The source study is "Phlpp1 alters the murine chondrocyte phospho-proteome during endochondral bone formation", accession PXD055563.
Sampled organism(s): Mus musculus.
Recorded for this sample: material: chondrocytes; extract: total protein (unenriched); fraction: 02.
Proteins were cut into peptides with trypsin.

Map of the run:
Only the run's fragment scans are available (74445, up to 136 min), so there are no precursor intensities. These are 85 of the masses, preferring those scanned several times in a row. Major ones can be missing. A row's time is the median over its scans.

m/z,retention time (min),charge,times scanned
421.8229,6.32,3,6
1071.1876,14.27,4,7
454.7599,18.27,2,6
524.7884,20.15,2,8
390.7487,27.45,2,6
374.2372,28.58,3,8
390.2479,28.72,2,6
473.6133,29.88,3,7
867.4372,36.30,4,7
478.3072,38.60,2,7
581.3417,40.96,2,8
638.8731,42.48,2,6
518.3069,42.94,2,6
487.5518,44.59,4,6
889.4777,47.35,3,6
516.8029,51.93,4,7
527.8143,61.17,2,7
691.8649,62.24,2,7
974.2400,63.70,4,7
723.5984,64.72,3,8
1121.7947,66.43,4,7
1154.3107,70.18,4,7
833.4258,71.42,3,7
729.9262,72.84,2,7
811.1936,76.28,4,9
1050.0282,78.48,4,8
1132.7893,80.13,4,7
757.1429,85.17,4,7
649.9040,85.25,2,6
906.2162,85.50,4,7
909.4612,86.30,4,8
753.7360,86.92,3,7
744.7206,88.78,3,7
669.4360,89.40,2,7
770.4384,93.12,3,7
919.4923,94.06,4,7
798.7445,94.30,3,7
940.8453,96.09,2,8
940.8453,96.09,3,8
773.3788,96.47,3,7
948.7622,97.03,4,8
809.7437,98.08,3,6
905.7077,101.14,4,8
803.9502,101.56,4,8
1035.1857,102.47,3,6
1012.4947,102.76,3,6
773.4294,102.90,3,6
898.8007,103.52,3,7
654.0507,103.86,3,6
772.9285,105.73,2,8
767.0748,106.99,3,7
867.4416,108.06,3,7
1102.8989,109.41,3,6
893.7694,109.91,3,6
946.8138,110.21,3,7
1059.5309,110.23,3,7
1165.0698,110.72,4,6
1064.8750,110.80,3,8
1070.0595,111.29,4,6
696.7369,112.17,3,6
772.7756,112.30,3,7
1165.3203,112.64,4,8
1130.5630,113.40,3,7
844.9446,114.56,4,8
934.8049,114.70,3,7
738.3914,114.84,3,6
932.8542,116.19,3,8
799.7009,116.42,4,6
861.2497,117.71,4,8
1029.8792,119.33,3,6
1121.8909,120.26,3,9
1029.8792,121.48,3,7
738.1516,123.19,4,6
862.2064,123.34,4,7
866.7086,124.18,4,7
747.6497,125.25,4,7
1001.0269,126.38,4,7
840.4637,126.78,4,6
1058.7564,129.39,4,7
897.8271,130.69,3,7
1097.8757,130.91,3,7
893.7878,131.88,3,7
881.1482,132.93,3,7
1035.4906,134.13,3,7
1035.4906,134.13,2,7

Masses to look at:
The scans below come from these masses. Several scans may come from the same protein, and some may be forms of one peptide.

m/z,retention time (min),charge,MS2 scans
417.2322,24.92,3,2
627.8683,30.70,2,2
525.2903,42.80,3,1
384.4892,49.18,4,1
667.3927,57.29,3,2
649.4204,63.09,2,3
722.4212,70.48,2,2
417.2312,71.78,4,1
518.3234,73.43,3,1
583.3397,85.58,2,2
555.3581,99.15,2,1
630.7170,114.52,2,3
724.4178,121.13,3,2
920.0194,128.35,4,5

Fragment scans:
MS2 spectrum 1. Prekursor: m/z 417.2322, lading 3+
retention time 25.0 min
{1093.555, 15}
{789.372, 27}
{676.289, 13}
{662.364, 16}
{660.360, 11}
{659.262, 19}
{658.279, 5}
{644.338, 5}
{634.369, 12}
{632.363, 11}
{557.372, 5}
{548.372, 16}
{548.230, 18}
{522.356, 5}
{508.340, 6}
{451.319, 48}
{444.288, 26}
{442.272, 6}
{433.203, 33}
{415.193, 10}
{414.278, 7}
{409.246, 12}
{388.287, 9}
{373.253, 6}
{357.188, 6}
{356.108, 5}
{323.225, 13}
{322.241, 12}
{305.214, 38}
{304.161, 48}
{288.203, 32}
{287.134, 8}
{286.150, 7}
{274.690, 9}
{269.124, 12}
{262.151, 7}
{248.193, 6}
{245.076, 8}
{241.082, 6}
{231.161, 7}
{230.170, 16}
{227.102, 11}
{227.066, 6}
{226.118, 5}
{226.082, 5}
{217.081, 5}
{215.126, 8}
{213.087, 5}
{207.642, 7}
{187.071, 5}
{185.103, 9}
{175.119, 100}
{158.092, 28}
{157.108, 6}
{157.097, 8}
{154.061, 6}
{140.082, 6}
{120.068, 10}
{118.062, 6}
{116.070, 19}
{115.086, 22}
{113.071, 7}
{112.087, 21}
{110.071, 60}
Marked peaks:
112.087,imm(R-NH3)
157.108,y1-H2O+
158.092,y1-NH3+
175.119,y1+
231.161,b1++
286.150,y2-H2O+
287.134,y2-NH3+
304.161,y2+
305.214,tag ion
409.246,b4++
415.193,y3-H2O+
433.203,y3+
548.230,y4+
557.372,b2-NH3+
658.279,y5-H2O+
659.262,y5-NH3+
676.289,y5+
789.372,y6+
Putative IDs:
1. [TMTpro]-RLQDEER (very high, 99%)
Protein: Protein PRRC2C (Prrc2c, Q3TLH4)

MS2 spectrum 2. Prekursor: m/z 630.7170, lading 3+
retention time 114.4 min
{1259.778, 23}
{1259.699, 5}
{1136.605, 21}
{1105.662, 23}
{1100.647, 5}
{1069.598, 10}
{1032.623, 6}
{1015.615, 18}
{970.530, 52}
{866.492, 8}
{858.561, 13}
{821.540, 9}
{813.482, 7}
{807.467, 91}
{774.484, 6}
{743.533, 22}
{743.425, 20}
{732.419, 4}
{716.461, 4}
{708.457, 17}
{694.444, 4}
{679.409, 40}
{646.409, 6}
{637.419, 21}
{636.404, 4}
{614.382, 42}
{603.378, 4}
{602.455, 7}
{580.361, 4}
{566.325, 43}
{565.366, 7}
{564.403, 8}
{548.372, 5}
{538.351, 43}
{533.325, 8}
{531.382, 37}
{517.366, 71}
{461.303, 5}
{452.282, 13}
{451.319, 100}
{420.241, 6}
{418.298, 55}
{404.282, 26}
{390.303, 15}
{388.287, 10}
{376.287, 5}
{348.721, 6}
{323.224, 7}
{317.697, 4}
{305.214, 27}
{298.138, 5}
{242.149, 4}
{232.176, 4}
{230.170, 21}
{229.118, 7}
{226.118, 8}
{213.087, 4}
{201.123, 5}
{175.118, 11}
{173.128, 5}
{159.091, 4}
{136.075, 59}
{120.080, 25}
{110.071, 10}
Marked peaks:
120.080,imm(F)
136.075,imm(Y)
242.149,int(IQ)
305.214,tag ion
451.319,y1+
452.282,b1+
538.351,y2+
566.325,b2+
637.419,y3+
679.409,b3+
708.457,y4+
807.467,b4+
821.540,y5+
970.530,b5+
1069.598,b6+
Putative IDs:
1. [TMTpro]-FNIQYVLAVSK[TMTpro] (very high, 99%)
Protein: Periodic tryptophan protein 2 homolog (Pwp2, Q8BU03)

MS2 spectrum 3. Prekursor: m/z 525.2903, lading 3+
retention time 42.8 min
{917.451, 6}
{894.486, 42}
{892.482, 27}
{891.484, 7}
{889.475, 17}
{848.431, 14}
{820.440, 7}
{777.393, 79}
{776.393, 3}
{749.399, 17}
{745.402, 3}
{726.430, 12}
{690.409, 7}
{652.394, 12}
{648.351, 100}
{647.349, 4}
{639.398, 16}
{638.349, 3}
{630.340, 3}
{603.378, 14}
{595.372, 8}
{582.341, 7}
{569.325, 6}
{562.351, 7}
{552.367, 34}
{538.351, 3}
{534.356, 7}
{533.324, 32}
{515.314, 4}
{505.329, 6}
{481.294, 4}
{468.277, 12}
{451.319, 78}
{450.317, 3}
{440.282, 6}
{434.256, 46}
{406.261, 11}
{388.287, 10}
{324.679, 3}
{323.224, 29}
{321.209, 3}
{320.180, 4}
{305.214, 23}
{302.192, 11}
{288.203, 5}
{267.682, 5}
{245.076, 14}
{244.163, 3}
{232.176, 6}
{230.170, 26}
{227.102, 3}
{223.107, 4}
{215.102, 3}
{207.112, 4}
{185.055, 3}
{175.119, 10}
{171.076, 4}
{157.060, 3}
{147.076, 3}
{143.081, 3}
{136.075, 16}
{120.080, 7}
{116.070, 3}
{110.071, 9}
Marked peaks:
215.102,int(VD)
245.076,int(DE)
267.682,y2-H2O++
305.214,tag ion
406.261,a1+
434.256,b1+
451.319,y1+
505.329,a2+
515.314,b2-H2O+
533.324,b2+
534.356,y2-H2O+
552.367,y2+
630.340,b3-H2O+
639.398,y3+
648.351,b3+
726.430,y4+
749.399,a4+
777.393,b4+
820.440,a5+
848.431,b5+
917.451,b6-H2O+
Putative IDs:
1. [TMTpro]-EVDEASSTK[TMTpro] (very high, 99%)
Protein: Protein PRRC2C (Prrc2c, Q3TLH4)

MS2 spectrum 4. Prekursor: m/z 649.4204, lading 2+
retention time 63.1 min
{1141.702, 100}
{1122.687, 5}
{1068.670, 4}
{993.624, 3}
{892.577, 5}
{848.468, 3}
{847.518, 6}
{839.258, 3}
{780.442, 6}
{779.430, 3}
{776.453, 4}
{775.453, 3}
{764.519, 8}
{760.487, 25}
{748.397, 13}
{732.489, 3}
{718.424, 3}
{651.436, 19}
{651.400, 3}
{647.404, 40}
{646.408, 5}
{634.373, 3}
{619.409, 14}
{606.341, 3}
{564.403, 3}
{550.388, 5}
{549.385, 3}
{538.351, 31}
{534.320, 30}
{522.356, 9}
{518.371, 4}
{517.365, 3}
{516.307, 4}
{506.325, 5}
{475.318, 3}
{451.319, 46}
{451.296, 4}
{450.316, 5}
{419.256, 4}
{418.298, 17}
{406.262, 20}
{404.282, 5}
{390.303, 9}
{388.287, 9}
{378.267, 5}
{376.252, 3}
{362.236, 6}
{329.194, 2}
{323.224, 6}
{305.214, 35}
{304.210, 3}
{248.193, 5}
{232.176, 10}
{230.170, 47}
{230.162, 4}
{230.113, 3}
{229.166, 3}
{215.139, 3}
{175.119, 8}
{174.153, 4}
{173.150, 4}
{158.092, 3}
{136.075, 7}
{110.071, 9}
Marked peaks:
305.214,tag ion
362.236,b1+
451.319,y1+
506.325,a3+
516.307,b3-H2O+
534.320,b3+
538.351,y2+
619.409,a4+
647.404,b4+
651.436,y3+
732.489,a5+
760.487,b5+
764.519,y4+
847.518,b6+
Putative IDs:
1. [TMTpro]-GATLLSK[TMTpro] (high, 90%)
Protein: Family with sequence similarity 47, member E (Fam47e, D3YWC7)

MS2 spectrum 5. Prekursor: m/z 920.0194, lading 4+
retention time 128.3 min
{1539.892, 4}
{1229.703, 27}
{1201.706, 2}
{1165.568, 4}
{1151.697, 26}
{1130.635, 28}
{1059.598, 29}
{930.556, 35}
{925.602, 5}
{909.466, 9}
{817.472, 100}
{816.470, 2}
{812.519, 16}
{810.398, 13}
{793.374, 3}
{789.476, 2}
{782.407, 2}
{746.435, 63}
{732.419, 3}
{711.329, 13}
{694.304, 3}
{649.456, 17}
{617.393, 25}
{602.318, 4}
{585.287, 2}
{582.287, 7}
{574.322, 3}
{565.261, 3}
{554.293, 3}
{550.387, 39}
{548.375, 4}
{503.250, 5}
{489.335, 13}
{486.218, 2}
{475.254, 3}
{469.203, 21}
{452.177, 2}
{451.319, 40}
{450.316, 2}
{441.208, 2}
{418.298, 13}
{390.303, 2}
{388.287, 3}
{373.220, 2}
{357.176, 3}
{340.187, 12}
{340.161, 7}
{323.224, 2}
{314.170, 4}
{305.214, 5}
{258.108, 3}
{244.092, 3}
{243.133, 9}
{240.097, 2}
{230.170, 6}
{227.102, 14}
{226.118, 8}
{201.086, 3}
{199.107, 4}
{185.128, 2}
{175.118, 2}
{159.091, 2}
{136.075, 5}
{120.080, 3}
Marked peaks:
136.075,imm(Y)
185.128,int(AL)
199.107,int(PE-CO)
201.086,int(EA)
226.118,int(PQ)
227.102,int(PE)
240.097,int(QE-H2O)
243.133,int(LE)
244.092,int(NE)
258.108,int(QE)
305.214,tag ion
314.170,int(EAL)
340.161,int(PQN)
340.187,int(LPE)
357.176,int(NEI)
390.303,a1+
418.298,b1+
451.319,y1+
469.203,int(PQNE)
486.218,int(NEIE)
489.335,b2+
503.250,int(PELY)
550.387,y2+
582.287,int(PQNEI)
602.318,int(PELYV)
617.393,b3+
649.456,y3+
711.329,int(PQNEIE)
746.435,b4+
789.476,a5+
812.519,y4+
817.472,b5+
925.602,y5+
930.556,b6+
1059.598,b7+
1130.635,b8+
1151.697,y7+
1201.706,a9+
1229.703,b9+
1539.892,y11+
Putative IDs:
1. [TMTpro]-LAQEALEAVPQNEIEVVSTSLPELYVVK[TMTpro] (very high, 99%)
Protein: Periodic tryptophan protein 2 homolog (Pwp2, Q8BU03)

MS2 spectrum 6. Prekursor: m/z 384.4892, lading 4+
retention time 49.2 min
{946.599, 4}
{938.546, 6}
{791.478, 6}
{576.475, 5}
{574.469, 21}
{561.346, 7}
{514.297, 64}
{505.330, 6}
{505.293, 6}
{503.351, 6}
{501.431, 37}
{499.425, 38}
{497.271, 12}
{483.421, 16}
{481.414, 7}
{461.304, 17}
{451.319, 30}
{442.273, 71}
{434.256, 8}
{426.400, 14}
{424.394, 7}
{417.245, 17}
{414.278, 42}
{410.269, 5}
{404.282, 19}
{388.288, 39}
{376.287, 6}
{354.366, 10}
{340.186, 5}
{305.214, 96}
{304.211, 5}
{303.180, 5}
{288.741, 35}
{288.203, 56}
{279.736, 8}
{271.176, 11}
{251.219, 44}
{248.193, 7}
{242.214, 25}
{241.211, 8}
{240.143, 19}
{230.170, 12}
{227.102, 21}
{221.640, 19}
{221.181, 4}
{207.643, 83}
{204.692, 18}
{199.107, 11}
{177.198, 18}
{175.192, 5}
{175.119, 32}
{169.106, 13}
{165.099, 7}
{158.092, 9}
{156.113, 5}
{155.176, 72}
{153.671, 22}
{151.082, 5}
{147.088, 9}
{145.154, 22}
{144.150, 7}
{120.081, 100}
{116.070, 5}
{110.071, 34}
Marked peaks:
110.071,imm(H)
120.081,imm(F)
158.092,y1-NH3+
175.119,y1+
221.640,b1++
271.176,y2-NH3+
288.203,y2+
305.214,tag ion
340.186,int(PEI)
414.278,a1+
417.245,y3+
442.273,b1+
497.271,y4-NH3+
514.297,y4+
561.346,a2+
946.599,y5+
Putative IDs:
1. [TMTpro]-HFK[TMTpro]PEIR (very high, 99%)
Protein: Periodic tryptophan protein 2 homolog (Pwp2, Q8BU03)

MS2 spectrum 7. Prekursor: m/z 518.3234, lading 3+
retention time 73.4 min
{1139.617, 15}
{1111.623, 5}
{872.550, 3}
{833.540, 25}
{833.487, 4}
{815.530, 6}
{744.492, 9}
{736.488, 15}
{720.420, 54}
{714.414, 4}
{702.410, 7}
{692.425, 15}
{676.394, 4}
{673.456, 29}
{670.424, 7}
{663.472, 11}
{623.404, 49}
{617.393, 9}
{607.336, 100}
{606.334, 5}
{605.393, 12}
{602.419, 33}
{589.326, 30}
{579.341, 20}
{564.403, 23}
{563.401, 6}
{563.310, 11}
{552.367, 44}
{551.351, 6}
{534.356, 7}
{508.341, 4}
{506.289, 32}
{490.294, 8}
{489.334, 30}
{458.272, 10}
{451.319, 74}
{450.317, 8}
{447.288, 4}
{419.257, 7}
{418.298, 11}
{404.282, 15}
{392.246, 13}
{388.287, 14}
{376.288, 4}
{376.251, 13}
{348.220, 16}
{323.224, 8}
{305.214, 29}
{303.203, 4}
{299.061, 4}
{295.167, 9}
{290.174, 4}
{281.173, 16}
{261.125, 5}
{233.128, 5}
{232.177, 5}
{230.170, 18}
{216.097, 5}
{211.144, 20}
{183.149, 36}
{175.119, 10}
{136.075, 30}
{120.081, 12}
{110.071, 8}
Marked peaks:
183.149,int(LP-CO)
211.144,int(LP)
216.097,int(NT)
303.203,y3-H2O++
305.214,tag ion
392.246,b1+
451.319,y1+
506.289,b2+
534.356,y2-H2O+
552.367,y2+
579.341,a3+
589.326,b3-H2O+
605.393,y3-H2O+
607.336,b3+
623.404,y3+
692.425,a4+
702.410,b4-H2O+
720.420,b4+
736.488,y4+
815.530,y5-H2O+
833.540,y5+
Putative IDs:
1. [TMTpro]-SNTLPLATK[TMTpro] (very high, 99%)
Protein: Periodic tryptophan protein 2 homolog (Pwp2, Q8BU03)

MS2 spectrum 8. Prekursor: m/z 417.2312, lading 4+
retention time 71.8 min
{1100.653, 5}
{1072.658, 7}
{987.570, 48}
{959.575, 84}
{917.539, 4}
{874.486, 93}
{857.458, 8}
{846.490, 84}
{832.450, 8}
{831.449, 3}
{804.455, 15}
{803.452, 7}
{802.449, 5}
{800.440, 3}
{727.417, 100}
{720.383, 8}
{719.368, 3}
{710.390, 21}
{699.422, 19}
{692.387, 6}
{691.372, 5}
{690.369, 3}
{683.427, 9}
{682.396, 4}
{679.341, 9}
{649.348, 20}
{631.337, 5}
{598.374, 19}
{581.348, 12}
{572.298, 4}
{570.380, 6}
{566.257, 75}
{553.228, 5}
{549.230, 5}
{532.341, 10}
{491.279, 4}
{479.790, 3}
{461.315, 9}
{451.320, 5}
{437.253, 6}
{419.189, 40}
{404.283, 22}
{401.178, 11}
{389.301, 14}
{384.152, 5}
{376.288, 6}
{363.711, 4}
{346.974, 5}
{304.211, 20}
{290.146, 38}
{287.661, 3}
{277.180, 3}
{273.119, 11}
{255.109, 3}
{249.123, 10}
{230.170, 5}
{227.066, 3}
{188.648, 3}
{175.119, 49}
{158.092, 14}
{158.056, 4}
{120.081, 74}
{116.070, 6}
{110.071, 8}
Marked peaks:
110.071,imm(H)
120.081,imm(F)
158.092,y1-NH3+
175.119,y1+
273.119,y2-NH3+
290.146,y2+
401.178,y3-H2O+
419.189,y3+
461.315,b1+
549.230,y4-NH3+
566.257,y4+
570.380,a2+
581.348,b2-NH3+
598.374,b2+
679.341,y5+
699.422,a3+
710.390,b3-NH3+
727.417,b3+
846.490,a4+
857.458,b4-NH3+
874.486,b4+
959.575,a5+
987.570,b5+
1072.658,a6+
1100.653,b6+
Putative IDs:
1. [TMTpro]-RHEFLIFEDR (very high, 99%)
Protein: Uridine 5'-monophosphate synthase (Umps, P13439)

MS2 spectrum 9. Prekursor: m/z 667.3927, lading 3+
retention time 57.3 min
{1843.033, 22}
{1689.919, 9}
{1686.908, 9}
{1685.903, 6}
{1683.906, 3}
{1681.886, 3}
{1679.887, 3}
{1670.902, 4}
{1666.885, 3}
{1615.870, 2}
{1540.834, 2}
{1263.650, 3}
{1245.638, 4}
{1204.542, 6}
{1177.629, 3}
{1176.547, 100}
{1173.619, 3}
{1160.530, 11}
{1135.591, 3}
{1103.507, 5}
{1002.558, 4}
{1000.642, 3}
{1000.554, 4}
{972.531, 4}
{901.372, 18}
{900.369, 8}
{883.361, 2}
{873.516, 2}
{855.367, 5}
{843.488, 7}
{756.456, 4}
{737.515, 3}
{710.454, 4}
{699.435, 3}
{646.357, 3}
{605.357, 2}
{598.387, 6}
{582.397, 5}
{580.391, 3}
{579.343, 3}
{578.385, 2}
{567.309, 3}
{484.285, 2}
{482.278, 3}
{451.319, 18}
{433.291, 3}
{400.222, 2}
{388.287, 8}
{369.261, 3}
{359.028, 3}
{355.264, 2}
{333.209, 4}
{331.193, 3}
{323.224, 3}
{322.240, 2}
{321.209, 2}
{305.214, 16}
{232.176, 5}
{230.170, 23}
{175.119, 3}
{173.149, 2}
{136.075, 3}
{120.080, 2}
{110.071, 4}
Marked peaks:
120.080,imm(F)
136.075,imm(Y)
305.214,tag ion
369.261,b1++
433.291,b2++
451.319,y1+
579.343,b4++
598.387,y2+
699.435,y3+
737.515,b1+
756.456,y4+
843.488,y5+
972.531,y6+
1000.642,a3+
1135.591,y7+
1245.638,y8-H2O+
1263.650,y8+
Putative IDs:
1. [TMTpro]-K[TMTpro]QYESGTFK[TMTpro] (very high, 99%)
Protein: Uridine 5'-monophosphate synthase (Umps, P13439)

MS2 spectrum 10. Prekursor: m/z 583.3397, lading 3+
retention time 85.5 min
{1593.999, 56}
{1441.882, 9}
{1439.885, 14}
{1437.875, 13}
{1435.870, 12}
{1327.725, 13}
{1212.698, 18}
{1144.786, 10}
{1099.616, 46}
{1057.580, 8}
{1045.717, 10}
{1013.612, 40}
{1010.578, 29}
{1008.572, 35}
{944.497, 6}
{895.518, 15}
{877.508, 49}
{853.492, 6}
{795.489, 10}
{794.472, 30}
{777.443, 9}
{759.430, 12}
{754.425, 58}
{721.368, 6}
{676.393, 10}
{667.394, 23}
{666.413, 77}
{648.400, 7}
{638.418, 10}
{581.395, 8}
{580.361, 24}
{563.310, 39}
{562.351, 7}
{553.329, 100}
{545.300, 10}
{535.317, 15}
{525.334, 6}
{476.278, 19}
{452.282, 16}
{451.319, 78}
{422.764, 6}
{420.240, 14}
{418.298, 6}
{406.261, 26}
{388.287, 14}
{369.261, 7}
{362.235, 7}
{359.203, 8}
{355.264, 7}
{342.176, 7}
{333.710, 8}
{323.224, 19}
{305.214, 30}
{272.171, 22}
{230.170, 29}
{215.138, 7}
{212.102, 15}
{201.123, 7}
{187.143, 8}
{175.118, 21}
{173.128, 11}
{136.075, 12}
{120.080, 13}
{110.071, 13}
Marked peaks:
120.080,imm(F)
173.128,int(TV-CO)
201.123,int(TV)
305.214,tag ion
406.261,b1+
451.319,y1+
525.334,a2+
535.317,b2-H2O+
553.329,b2+
562.351,y2-H2O+
580.361,y2+
638.418,a3+
648.400,b3-H2O+
666.413,b3+
667.394,y3+
754.425,y4+
777.443,b4-NH3+
794.472,b4+
853.492,y5+
877.508,b5-H2O+
895.518,b5+
Putative IDs:
1. [TMTpro]-TFLQTVSSEK[TMTpro] (very high, 99%)
Protein: Large ribosomal subunit protein mL53 (Mrpl53, Q9D1H8)

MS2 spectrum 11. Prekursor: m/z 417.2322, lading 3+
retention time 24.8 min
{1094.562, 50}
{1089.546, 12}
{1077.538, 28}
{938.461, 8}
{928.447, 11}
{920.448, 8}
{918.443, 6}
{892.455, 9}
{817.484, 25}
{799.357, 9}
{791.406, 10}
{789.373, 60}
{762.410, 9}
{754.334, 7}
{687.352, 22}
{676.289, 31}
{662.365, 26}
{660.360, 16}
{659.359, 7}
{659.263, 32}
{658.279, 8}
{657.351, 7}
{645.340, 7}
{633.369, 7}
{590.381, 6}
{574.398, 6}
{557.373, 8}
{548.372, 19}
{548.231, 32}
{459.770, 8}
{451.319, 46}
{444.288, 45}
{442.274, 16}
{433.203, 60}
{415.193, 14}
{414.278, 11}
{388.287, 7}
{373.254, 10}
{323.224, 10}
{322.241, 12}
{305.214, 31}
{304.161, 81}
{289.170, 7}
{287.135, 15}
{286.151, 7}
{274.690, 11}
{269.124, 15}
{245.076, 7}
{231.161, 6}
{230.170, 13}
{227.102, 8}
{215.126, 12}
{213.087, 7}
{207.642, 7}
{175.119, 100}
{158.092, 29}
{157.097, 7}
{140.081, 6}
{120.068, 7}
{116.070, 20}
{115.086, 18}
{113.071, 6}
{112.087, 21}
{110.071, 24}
The same precursor as scan 1 and at about the same time. The peaks in common include that scan's b1++, y1+, y2+, y3+, y4+, y5+ and y6+.
Marked peaks:
112.087,imm(R-NH3)
158.092,y1-NH3+
175.119,y1+
231.161,b1++
245.076,int(DE)
286.151,y2-H2O+
287.135,y2-NH3+
304.161,y2+
305.214,tag ion
415.193,y3-H2O+
433.203,y3+
548.231,y4+
557.373,b2-NH3+
574.398,b2+
658.279,y5-H2O+
659.263,y5-NH3+
676.289,y5+
789.373,y6+
817.484,b4+
Putative IDs:
1. [TMTpro]-RLQDEER (very high, 99%)
Protein: Protein PRRC2C (Prrc2c, Q3TLH4)

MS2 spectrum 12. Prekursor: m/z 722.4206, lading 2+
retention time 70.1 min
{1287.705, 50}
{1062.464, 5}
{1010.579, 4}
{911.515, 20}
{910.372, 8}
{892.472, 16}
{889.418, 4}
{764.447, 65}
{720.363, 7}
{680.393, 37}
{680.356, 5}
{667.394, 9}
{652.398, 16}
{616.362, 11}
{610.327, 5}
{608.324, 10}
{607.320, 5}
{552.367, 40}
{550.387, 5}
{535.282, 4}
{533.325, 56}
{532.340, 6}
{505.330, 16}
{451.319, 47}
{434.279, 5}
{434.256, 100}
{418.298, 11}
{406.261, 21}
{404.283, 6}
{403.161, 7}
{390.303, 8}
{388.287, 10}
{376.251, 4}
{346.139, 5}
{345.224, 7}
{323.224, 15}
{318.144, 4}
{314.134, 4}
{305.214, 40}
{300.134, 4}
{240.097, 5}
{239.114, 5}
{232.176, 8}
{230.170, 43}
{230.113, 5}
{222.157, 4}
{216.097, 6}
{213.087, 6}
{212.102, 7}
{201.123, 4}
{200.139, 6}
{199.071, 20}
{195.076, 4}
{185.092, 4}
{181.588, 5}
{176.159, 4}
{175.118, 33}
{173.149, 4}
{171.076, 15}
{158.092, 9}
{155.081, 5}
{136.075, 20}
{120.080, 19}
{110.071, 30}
Marked peaks:
120.080,imm(F)
185.092,int(PD-CO)
213.087,int(PD)
305.214,tag ion
314.134,int(PDT)
406.261,a1+
434.256,b1+
451.319,y1+
505.330,a2+
533.325,b2+
552.367,y2+
652.398,a3+
667.394,y3+
680.393,b3+
764.447,y4+
892.472,b5+
911.515,y5+
1010.579,y6+
Putative IDs:
1. [TMTpro]-EVFPDTK[TMTpro] (very high, 99%)
Protein: Acid sphingomyelinase-like phosphodiesterase 3b (Smpdl3b, P58242)

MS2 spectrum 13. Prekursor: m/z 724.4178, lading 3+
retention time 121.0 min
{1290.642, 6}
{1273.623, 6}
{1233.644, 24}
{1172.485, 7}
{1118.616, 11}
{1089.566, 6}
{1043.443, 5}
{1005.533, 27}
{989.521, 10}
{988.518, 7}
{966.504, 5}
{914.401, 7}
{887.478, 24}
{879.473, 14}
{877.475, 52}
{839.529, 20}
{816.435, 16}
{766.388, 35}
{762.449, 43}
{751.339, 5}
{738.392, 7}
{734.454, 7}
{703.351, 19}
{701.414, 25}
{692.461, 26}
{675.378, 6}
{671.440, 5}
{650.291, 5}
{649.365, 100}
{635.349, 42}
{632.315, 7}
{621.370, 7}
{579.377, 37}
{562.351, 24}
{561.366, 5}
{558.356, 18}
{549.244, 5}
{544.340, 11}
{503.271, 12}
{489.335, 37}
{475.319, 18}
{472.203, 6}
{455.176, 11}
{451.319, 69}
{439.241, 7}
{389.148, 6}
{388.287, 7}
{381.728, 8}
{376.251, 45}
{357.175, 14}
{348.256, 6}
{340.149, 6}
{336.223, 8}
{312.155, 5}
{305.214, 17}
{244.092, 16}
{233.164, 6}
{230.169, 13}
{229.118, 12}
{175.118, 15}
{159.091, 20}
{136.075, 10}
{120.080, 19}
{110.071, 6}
Marked peaks:
120.080,imm(F)
229.118,int(ID)
244.092,int(DQ)
305.214,tag ion
348.256,a1+
357.175,int(IDQ)
376.251,b1+
389.148,int(C[Carbamidomethyl]ID)
451.319,y1+
472.203,int(DQLD)
489.335,b2+
561.366,y2-H2O+
562.351,y2-NH3+
579.377,y2+
621.370,a3+
649.365,b3+
692.461,y3+
734.454,a4+
762.449,b4+
839.529,y4+
877.475,b5+
1005.533,b6+
1118.616,b7+
1233.644,b8+
Putative IDs:
1. [TMTpro]-ALC[Carbamidomethyl]IDQLDVFLQK[TMTpro] (very high, 99%)
Protein: RNA-binding protein 26 (Rbm26, Q6NZN0)
Probable second peptide in the scan: [TMTpro]-AVC[Carbamidomethyl]MLSNTTAIAEAWAR, 3+, precursor 723.71. Ions: y1+ 175.118, b2+ 475.319, y4+ 503.271, y5+ 632.315, b3+ 635.349, y6+ 703.351, b4+ 766.388, y7+ 816.435, b5+ 879.473, b6+ 966.504, y9+ 988.518, y10+ 1089.566, y12+ 1290.642

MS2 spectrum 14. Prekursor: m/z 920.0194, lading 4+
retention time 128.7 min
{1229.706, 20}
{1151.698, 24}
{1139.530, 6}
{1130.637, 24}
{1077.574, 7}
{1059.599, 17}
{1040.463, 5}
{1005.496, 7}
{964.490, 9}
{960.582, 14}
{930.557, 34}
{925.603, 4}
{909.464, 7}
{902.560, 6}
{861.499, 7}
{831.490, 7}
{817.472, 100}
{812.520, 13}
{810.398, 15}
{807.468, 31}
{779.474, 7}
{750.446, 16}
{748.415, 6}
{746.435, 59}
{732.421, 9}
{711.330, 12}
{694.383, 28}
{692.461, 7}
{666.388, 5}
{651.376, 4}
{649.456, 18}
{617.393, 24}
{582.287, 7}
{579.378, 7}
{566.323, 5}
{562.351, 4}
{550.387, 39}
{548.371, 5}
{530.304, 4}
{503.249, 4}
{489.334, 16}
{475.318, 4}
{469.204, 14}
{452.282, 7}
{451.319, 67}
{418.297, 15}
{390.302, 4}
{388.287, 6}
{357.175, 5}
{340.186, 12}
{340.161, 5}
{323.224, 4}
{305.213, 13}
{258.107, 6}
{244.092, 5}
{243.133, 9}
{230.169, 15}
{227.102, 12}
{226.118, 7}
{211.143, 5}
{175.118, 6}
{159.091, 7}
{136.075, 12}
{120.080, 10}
The same precursor as scan 5 and at about the same time. Recurring here: scan 5's b8+, b9+, y1+, y2+, y3+, y4+, y5+ and y7+.
Marked peaks:
136.075,imm(Y)
211.143,int(LP)
226.118,int(PQ)
227.102,int(PE)
243.133,int(LE)
244.092,int(NE)
258.107,int(QE)
305.213,tag ion
340.161,int(PQN)
340.186,int(LPE)
357.175,int(NEI)
390.302,a1+
418.297,b1+
451.319,y1+
469.204,int(PQNE)
489.334,b2+
503.249,int(PELY)
550.387,y2+
582.287,int(PQNEI)
617.393,b3+
649.456,y3+
711.330,int(PQNEIE)
746.435,b4+
812.520,y4+
817.472,b5+
902.560,a6+
925.603,y5+
930.557,b6+
1059.599,b7+
1130.637,b8+
1151.698,y7+
1229.706,b9+
Putative IDs:
1. [TMTpro]-LAQEALEAVPQNEIEVVSTSLPELYVVK[TMTpro] (very high, 99%)
Protein: Periodic tryptophan protein 2 homolog (Pwp2, Q8BU03)

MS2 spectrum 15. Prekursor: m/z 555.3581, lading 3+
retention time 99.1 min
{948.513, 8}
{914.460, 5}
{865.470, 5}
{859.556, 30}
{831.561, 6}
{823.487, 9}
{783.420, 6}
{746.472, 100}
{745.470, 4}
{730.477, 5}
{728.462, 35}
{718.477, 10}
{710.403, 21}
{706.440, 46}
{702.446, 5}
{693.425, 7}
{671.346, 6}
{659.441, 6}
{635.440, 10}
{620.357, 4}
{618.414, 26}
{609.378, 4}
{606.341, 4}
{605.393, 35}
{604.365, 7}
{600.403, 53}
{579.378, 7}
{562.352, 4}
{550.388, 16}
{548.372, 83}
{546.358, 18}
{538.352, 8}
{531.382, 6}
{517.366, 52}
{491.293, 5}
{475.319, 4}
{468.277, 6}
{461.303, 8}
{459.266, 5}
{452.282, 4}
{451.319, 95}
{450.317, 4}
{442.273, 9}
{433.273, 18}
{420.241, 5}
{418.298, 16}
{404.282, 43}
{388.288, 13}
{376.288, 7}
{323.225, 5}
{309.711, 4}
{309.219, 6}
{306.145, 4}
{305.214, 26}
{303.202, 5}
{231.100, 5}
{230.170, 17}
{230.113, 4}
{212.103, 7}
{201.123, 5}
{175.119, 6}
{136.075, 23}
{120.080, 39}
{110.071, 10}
Marked peaks:
201.123,int(VT)
212.103,int(TQ-H2O)
230.113,int(TQ)
303.202,y3++
305.214,tag ion
376.288,a1+
404.282,b1+
451.319,y1+
517.366,b2+
548.372,y2+
600.403,b3-H2O+
605.393,y3+
618.414,b3+
706.440,y4+
718.477,a4+
728.462,b4-H2O+
746.472,b4+
831.561,a5+
859.556,b5+
Putative IDs:
1. [TMTpro]-VLTQLVTGPK[TMTpro] (very high, 99%)
Protein: Delta-sarcoglycan (Sgcd, P82347)

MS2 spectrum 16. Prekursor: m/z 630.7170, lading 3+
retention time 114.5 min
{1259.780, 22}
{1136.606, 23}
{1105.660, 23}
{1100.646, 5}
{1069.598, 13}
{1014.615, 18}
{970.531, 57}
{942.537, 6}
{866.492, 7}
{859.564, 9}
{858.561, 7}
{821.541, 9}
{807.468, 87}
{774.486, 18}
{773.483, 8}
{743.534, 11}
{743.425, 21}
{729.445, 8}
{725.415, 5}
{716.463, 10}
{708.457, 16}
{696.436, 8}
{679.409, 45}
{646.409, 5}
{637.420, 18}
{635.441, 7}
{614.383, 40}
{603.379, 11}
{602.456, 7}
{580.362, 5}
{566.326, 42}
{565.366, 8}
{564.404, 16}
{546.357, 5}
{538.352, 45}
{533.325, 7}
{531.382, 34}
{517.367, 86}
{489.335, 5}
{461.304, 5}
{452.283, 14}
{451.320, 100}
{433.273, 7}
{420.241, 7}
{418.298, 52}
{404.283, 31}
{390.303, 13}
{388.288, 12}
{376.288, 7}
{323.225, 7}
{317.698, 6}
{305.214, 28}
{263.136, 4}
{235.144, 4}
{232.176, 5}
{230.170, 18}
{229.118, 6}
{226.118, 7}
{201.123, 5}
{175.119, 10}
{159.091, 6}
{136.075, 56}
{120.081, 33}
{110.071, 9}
The same precursor as scan 2 and at about the same time. Recurring here: that scan's b4+, b5+, b6+, y1+, y2+, y3+, y4+ and y5+.
Marked peaks:
120.081,imm(F)
136.075,imm(Y)
305.214,tag ion
451.320,y1+
452.283,b1+
538.352,y2+
566.326,b2+
637.420,y3+
679.409,b3+
708.457,y4+
807.468,b4+
821.541,y5+
942.537,a5+
970.531,b5+
1069.598,b6+
Putative IDs:
1. [TMTpro]-FNIQYVLAVSK[TMTpro] (very high, 99%)
Protein: Periodic tryptophan protein 2 homolog (Pwp2, Q8BU03)

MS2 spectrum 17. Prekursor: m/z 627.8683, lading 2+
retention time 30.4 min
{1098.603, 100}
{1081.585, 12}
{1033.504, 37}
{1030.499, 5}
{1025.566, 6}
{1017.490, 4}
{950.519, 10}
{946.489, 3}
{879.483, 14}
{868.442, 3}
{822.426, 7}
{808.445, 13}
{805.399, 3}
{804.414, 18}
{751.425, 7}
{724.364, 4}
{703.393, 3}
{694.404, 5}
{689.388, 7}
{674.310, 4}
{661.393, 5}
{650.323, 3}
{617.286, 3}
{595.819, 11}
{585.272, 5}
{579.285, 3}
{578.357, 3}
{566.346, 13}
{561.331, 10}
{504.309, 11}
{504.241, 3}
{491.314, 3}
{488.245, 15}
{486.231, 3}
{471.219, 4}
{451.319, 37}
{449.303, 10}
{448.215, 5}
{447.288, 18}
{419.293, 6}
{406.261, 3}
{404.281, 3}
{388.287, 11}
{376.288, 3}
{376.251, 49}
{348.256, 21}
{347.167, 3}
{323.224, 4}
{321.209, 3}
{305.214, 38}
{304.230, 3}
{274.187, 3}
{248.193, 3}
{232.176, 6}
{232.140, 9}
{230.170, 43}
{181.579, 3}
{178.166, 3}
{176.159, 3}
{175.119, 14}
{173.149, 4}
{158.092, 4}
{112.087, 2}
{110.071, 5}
Marked peaks:
305.214,tag ion
348.256,a1+
376.251,b1+
419.293,a2+
447.288,b2+
451.319,y1+
504.309,b3+
561.331,b4+
566.346,y2+
661.393,a5+
689.388,b5+
694.404,y3+
751.425,y4+
804.414,b6+
808.445,y5+
879.483,y6+
Putative IDs:
1. [TMTpro]-AAGGQDK[TMTpro] (very high, 99%)
Protein: Protein PRRC2B (Prrc2b, Q7TPM1)

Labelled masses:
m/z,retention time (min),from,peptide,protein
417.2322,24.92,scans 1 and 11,[TMTpro]-RLQDEER,Prrc2c
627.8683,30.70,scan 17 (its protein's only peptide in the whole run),[TMTpro]-AAGGQDK[TMTpro],Prrc2b (rests on one peptide)
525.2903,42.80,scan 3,[TMTpro]-EVDEASSTK[TMTpro],Prrc2c
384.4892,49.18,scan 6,[TMTpro]-HFK[TMTpro]PEIR,Pwp2
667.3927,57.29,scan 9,[TMTpro]-K[TMTpro]QYESGTFK[TMTpro],Umps
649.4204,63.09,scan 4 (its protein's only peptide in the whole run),[TMTpro]-GATLLSK[TMTpro],Fam47e (rests on one peptide)
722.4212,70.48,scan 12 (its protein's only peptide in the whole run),[TMTpro]-EVFPDTK[TMTpro],Smpdl3b (rests on one peptide)
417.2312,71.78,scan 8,[TMTpro]-RHEFLIFEDR,Umps
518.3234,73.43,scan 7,[TMTpro]-SNTLPLATK[TMTpro],Pwp2
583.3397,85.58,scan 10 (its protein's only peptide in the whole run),[TMTpro]-TFLQTVSSEK[TMTpro],Mrpl53 (rests on one peptide)
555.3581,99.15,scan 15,[TMTpro]-VLTQLVTGPK[TMTpro],Sgcd
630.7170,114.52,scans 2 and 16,[TMTpro]-FNIQYVLAVSK[TMTpro],Pwp2
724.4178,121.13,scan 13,[TMTpro]-ALC[Carbamidomethyl]IDQLDVFLQK[TMTpro],Rbm26
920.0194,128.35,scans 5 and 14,[TMTpro]-LAQEALEAVPQNEIEVVSTSLPELYVVK[TMTpro],Pwp2

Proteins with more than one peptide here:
- Scans 1, 3 and 11: 2 peptides of Protein PRRC2C (Prrc2c, Q3TLH4). These scans cover residues 367-375 and 1665-1671 of its 2846 residues.
- Scans 2, 5, 6, 7, 14 and 16: 4 peptides of Periodic tryptophan protein 2 homolog (Pwp2, Q8BU03). These scans cover residues 47-55, 698-704, 774-801 and 868-878 of its 919 residues.
- Scans 8 and 9: 2 peptides of Uridine 5'-monophosphate synthase (Umps, P13439). These scans cover residues 304-313 and 324-332 of its 481 residues.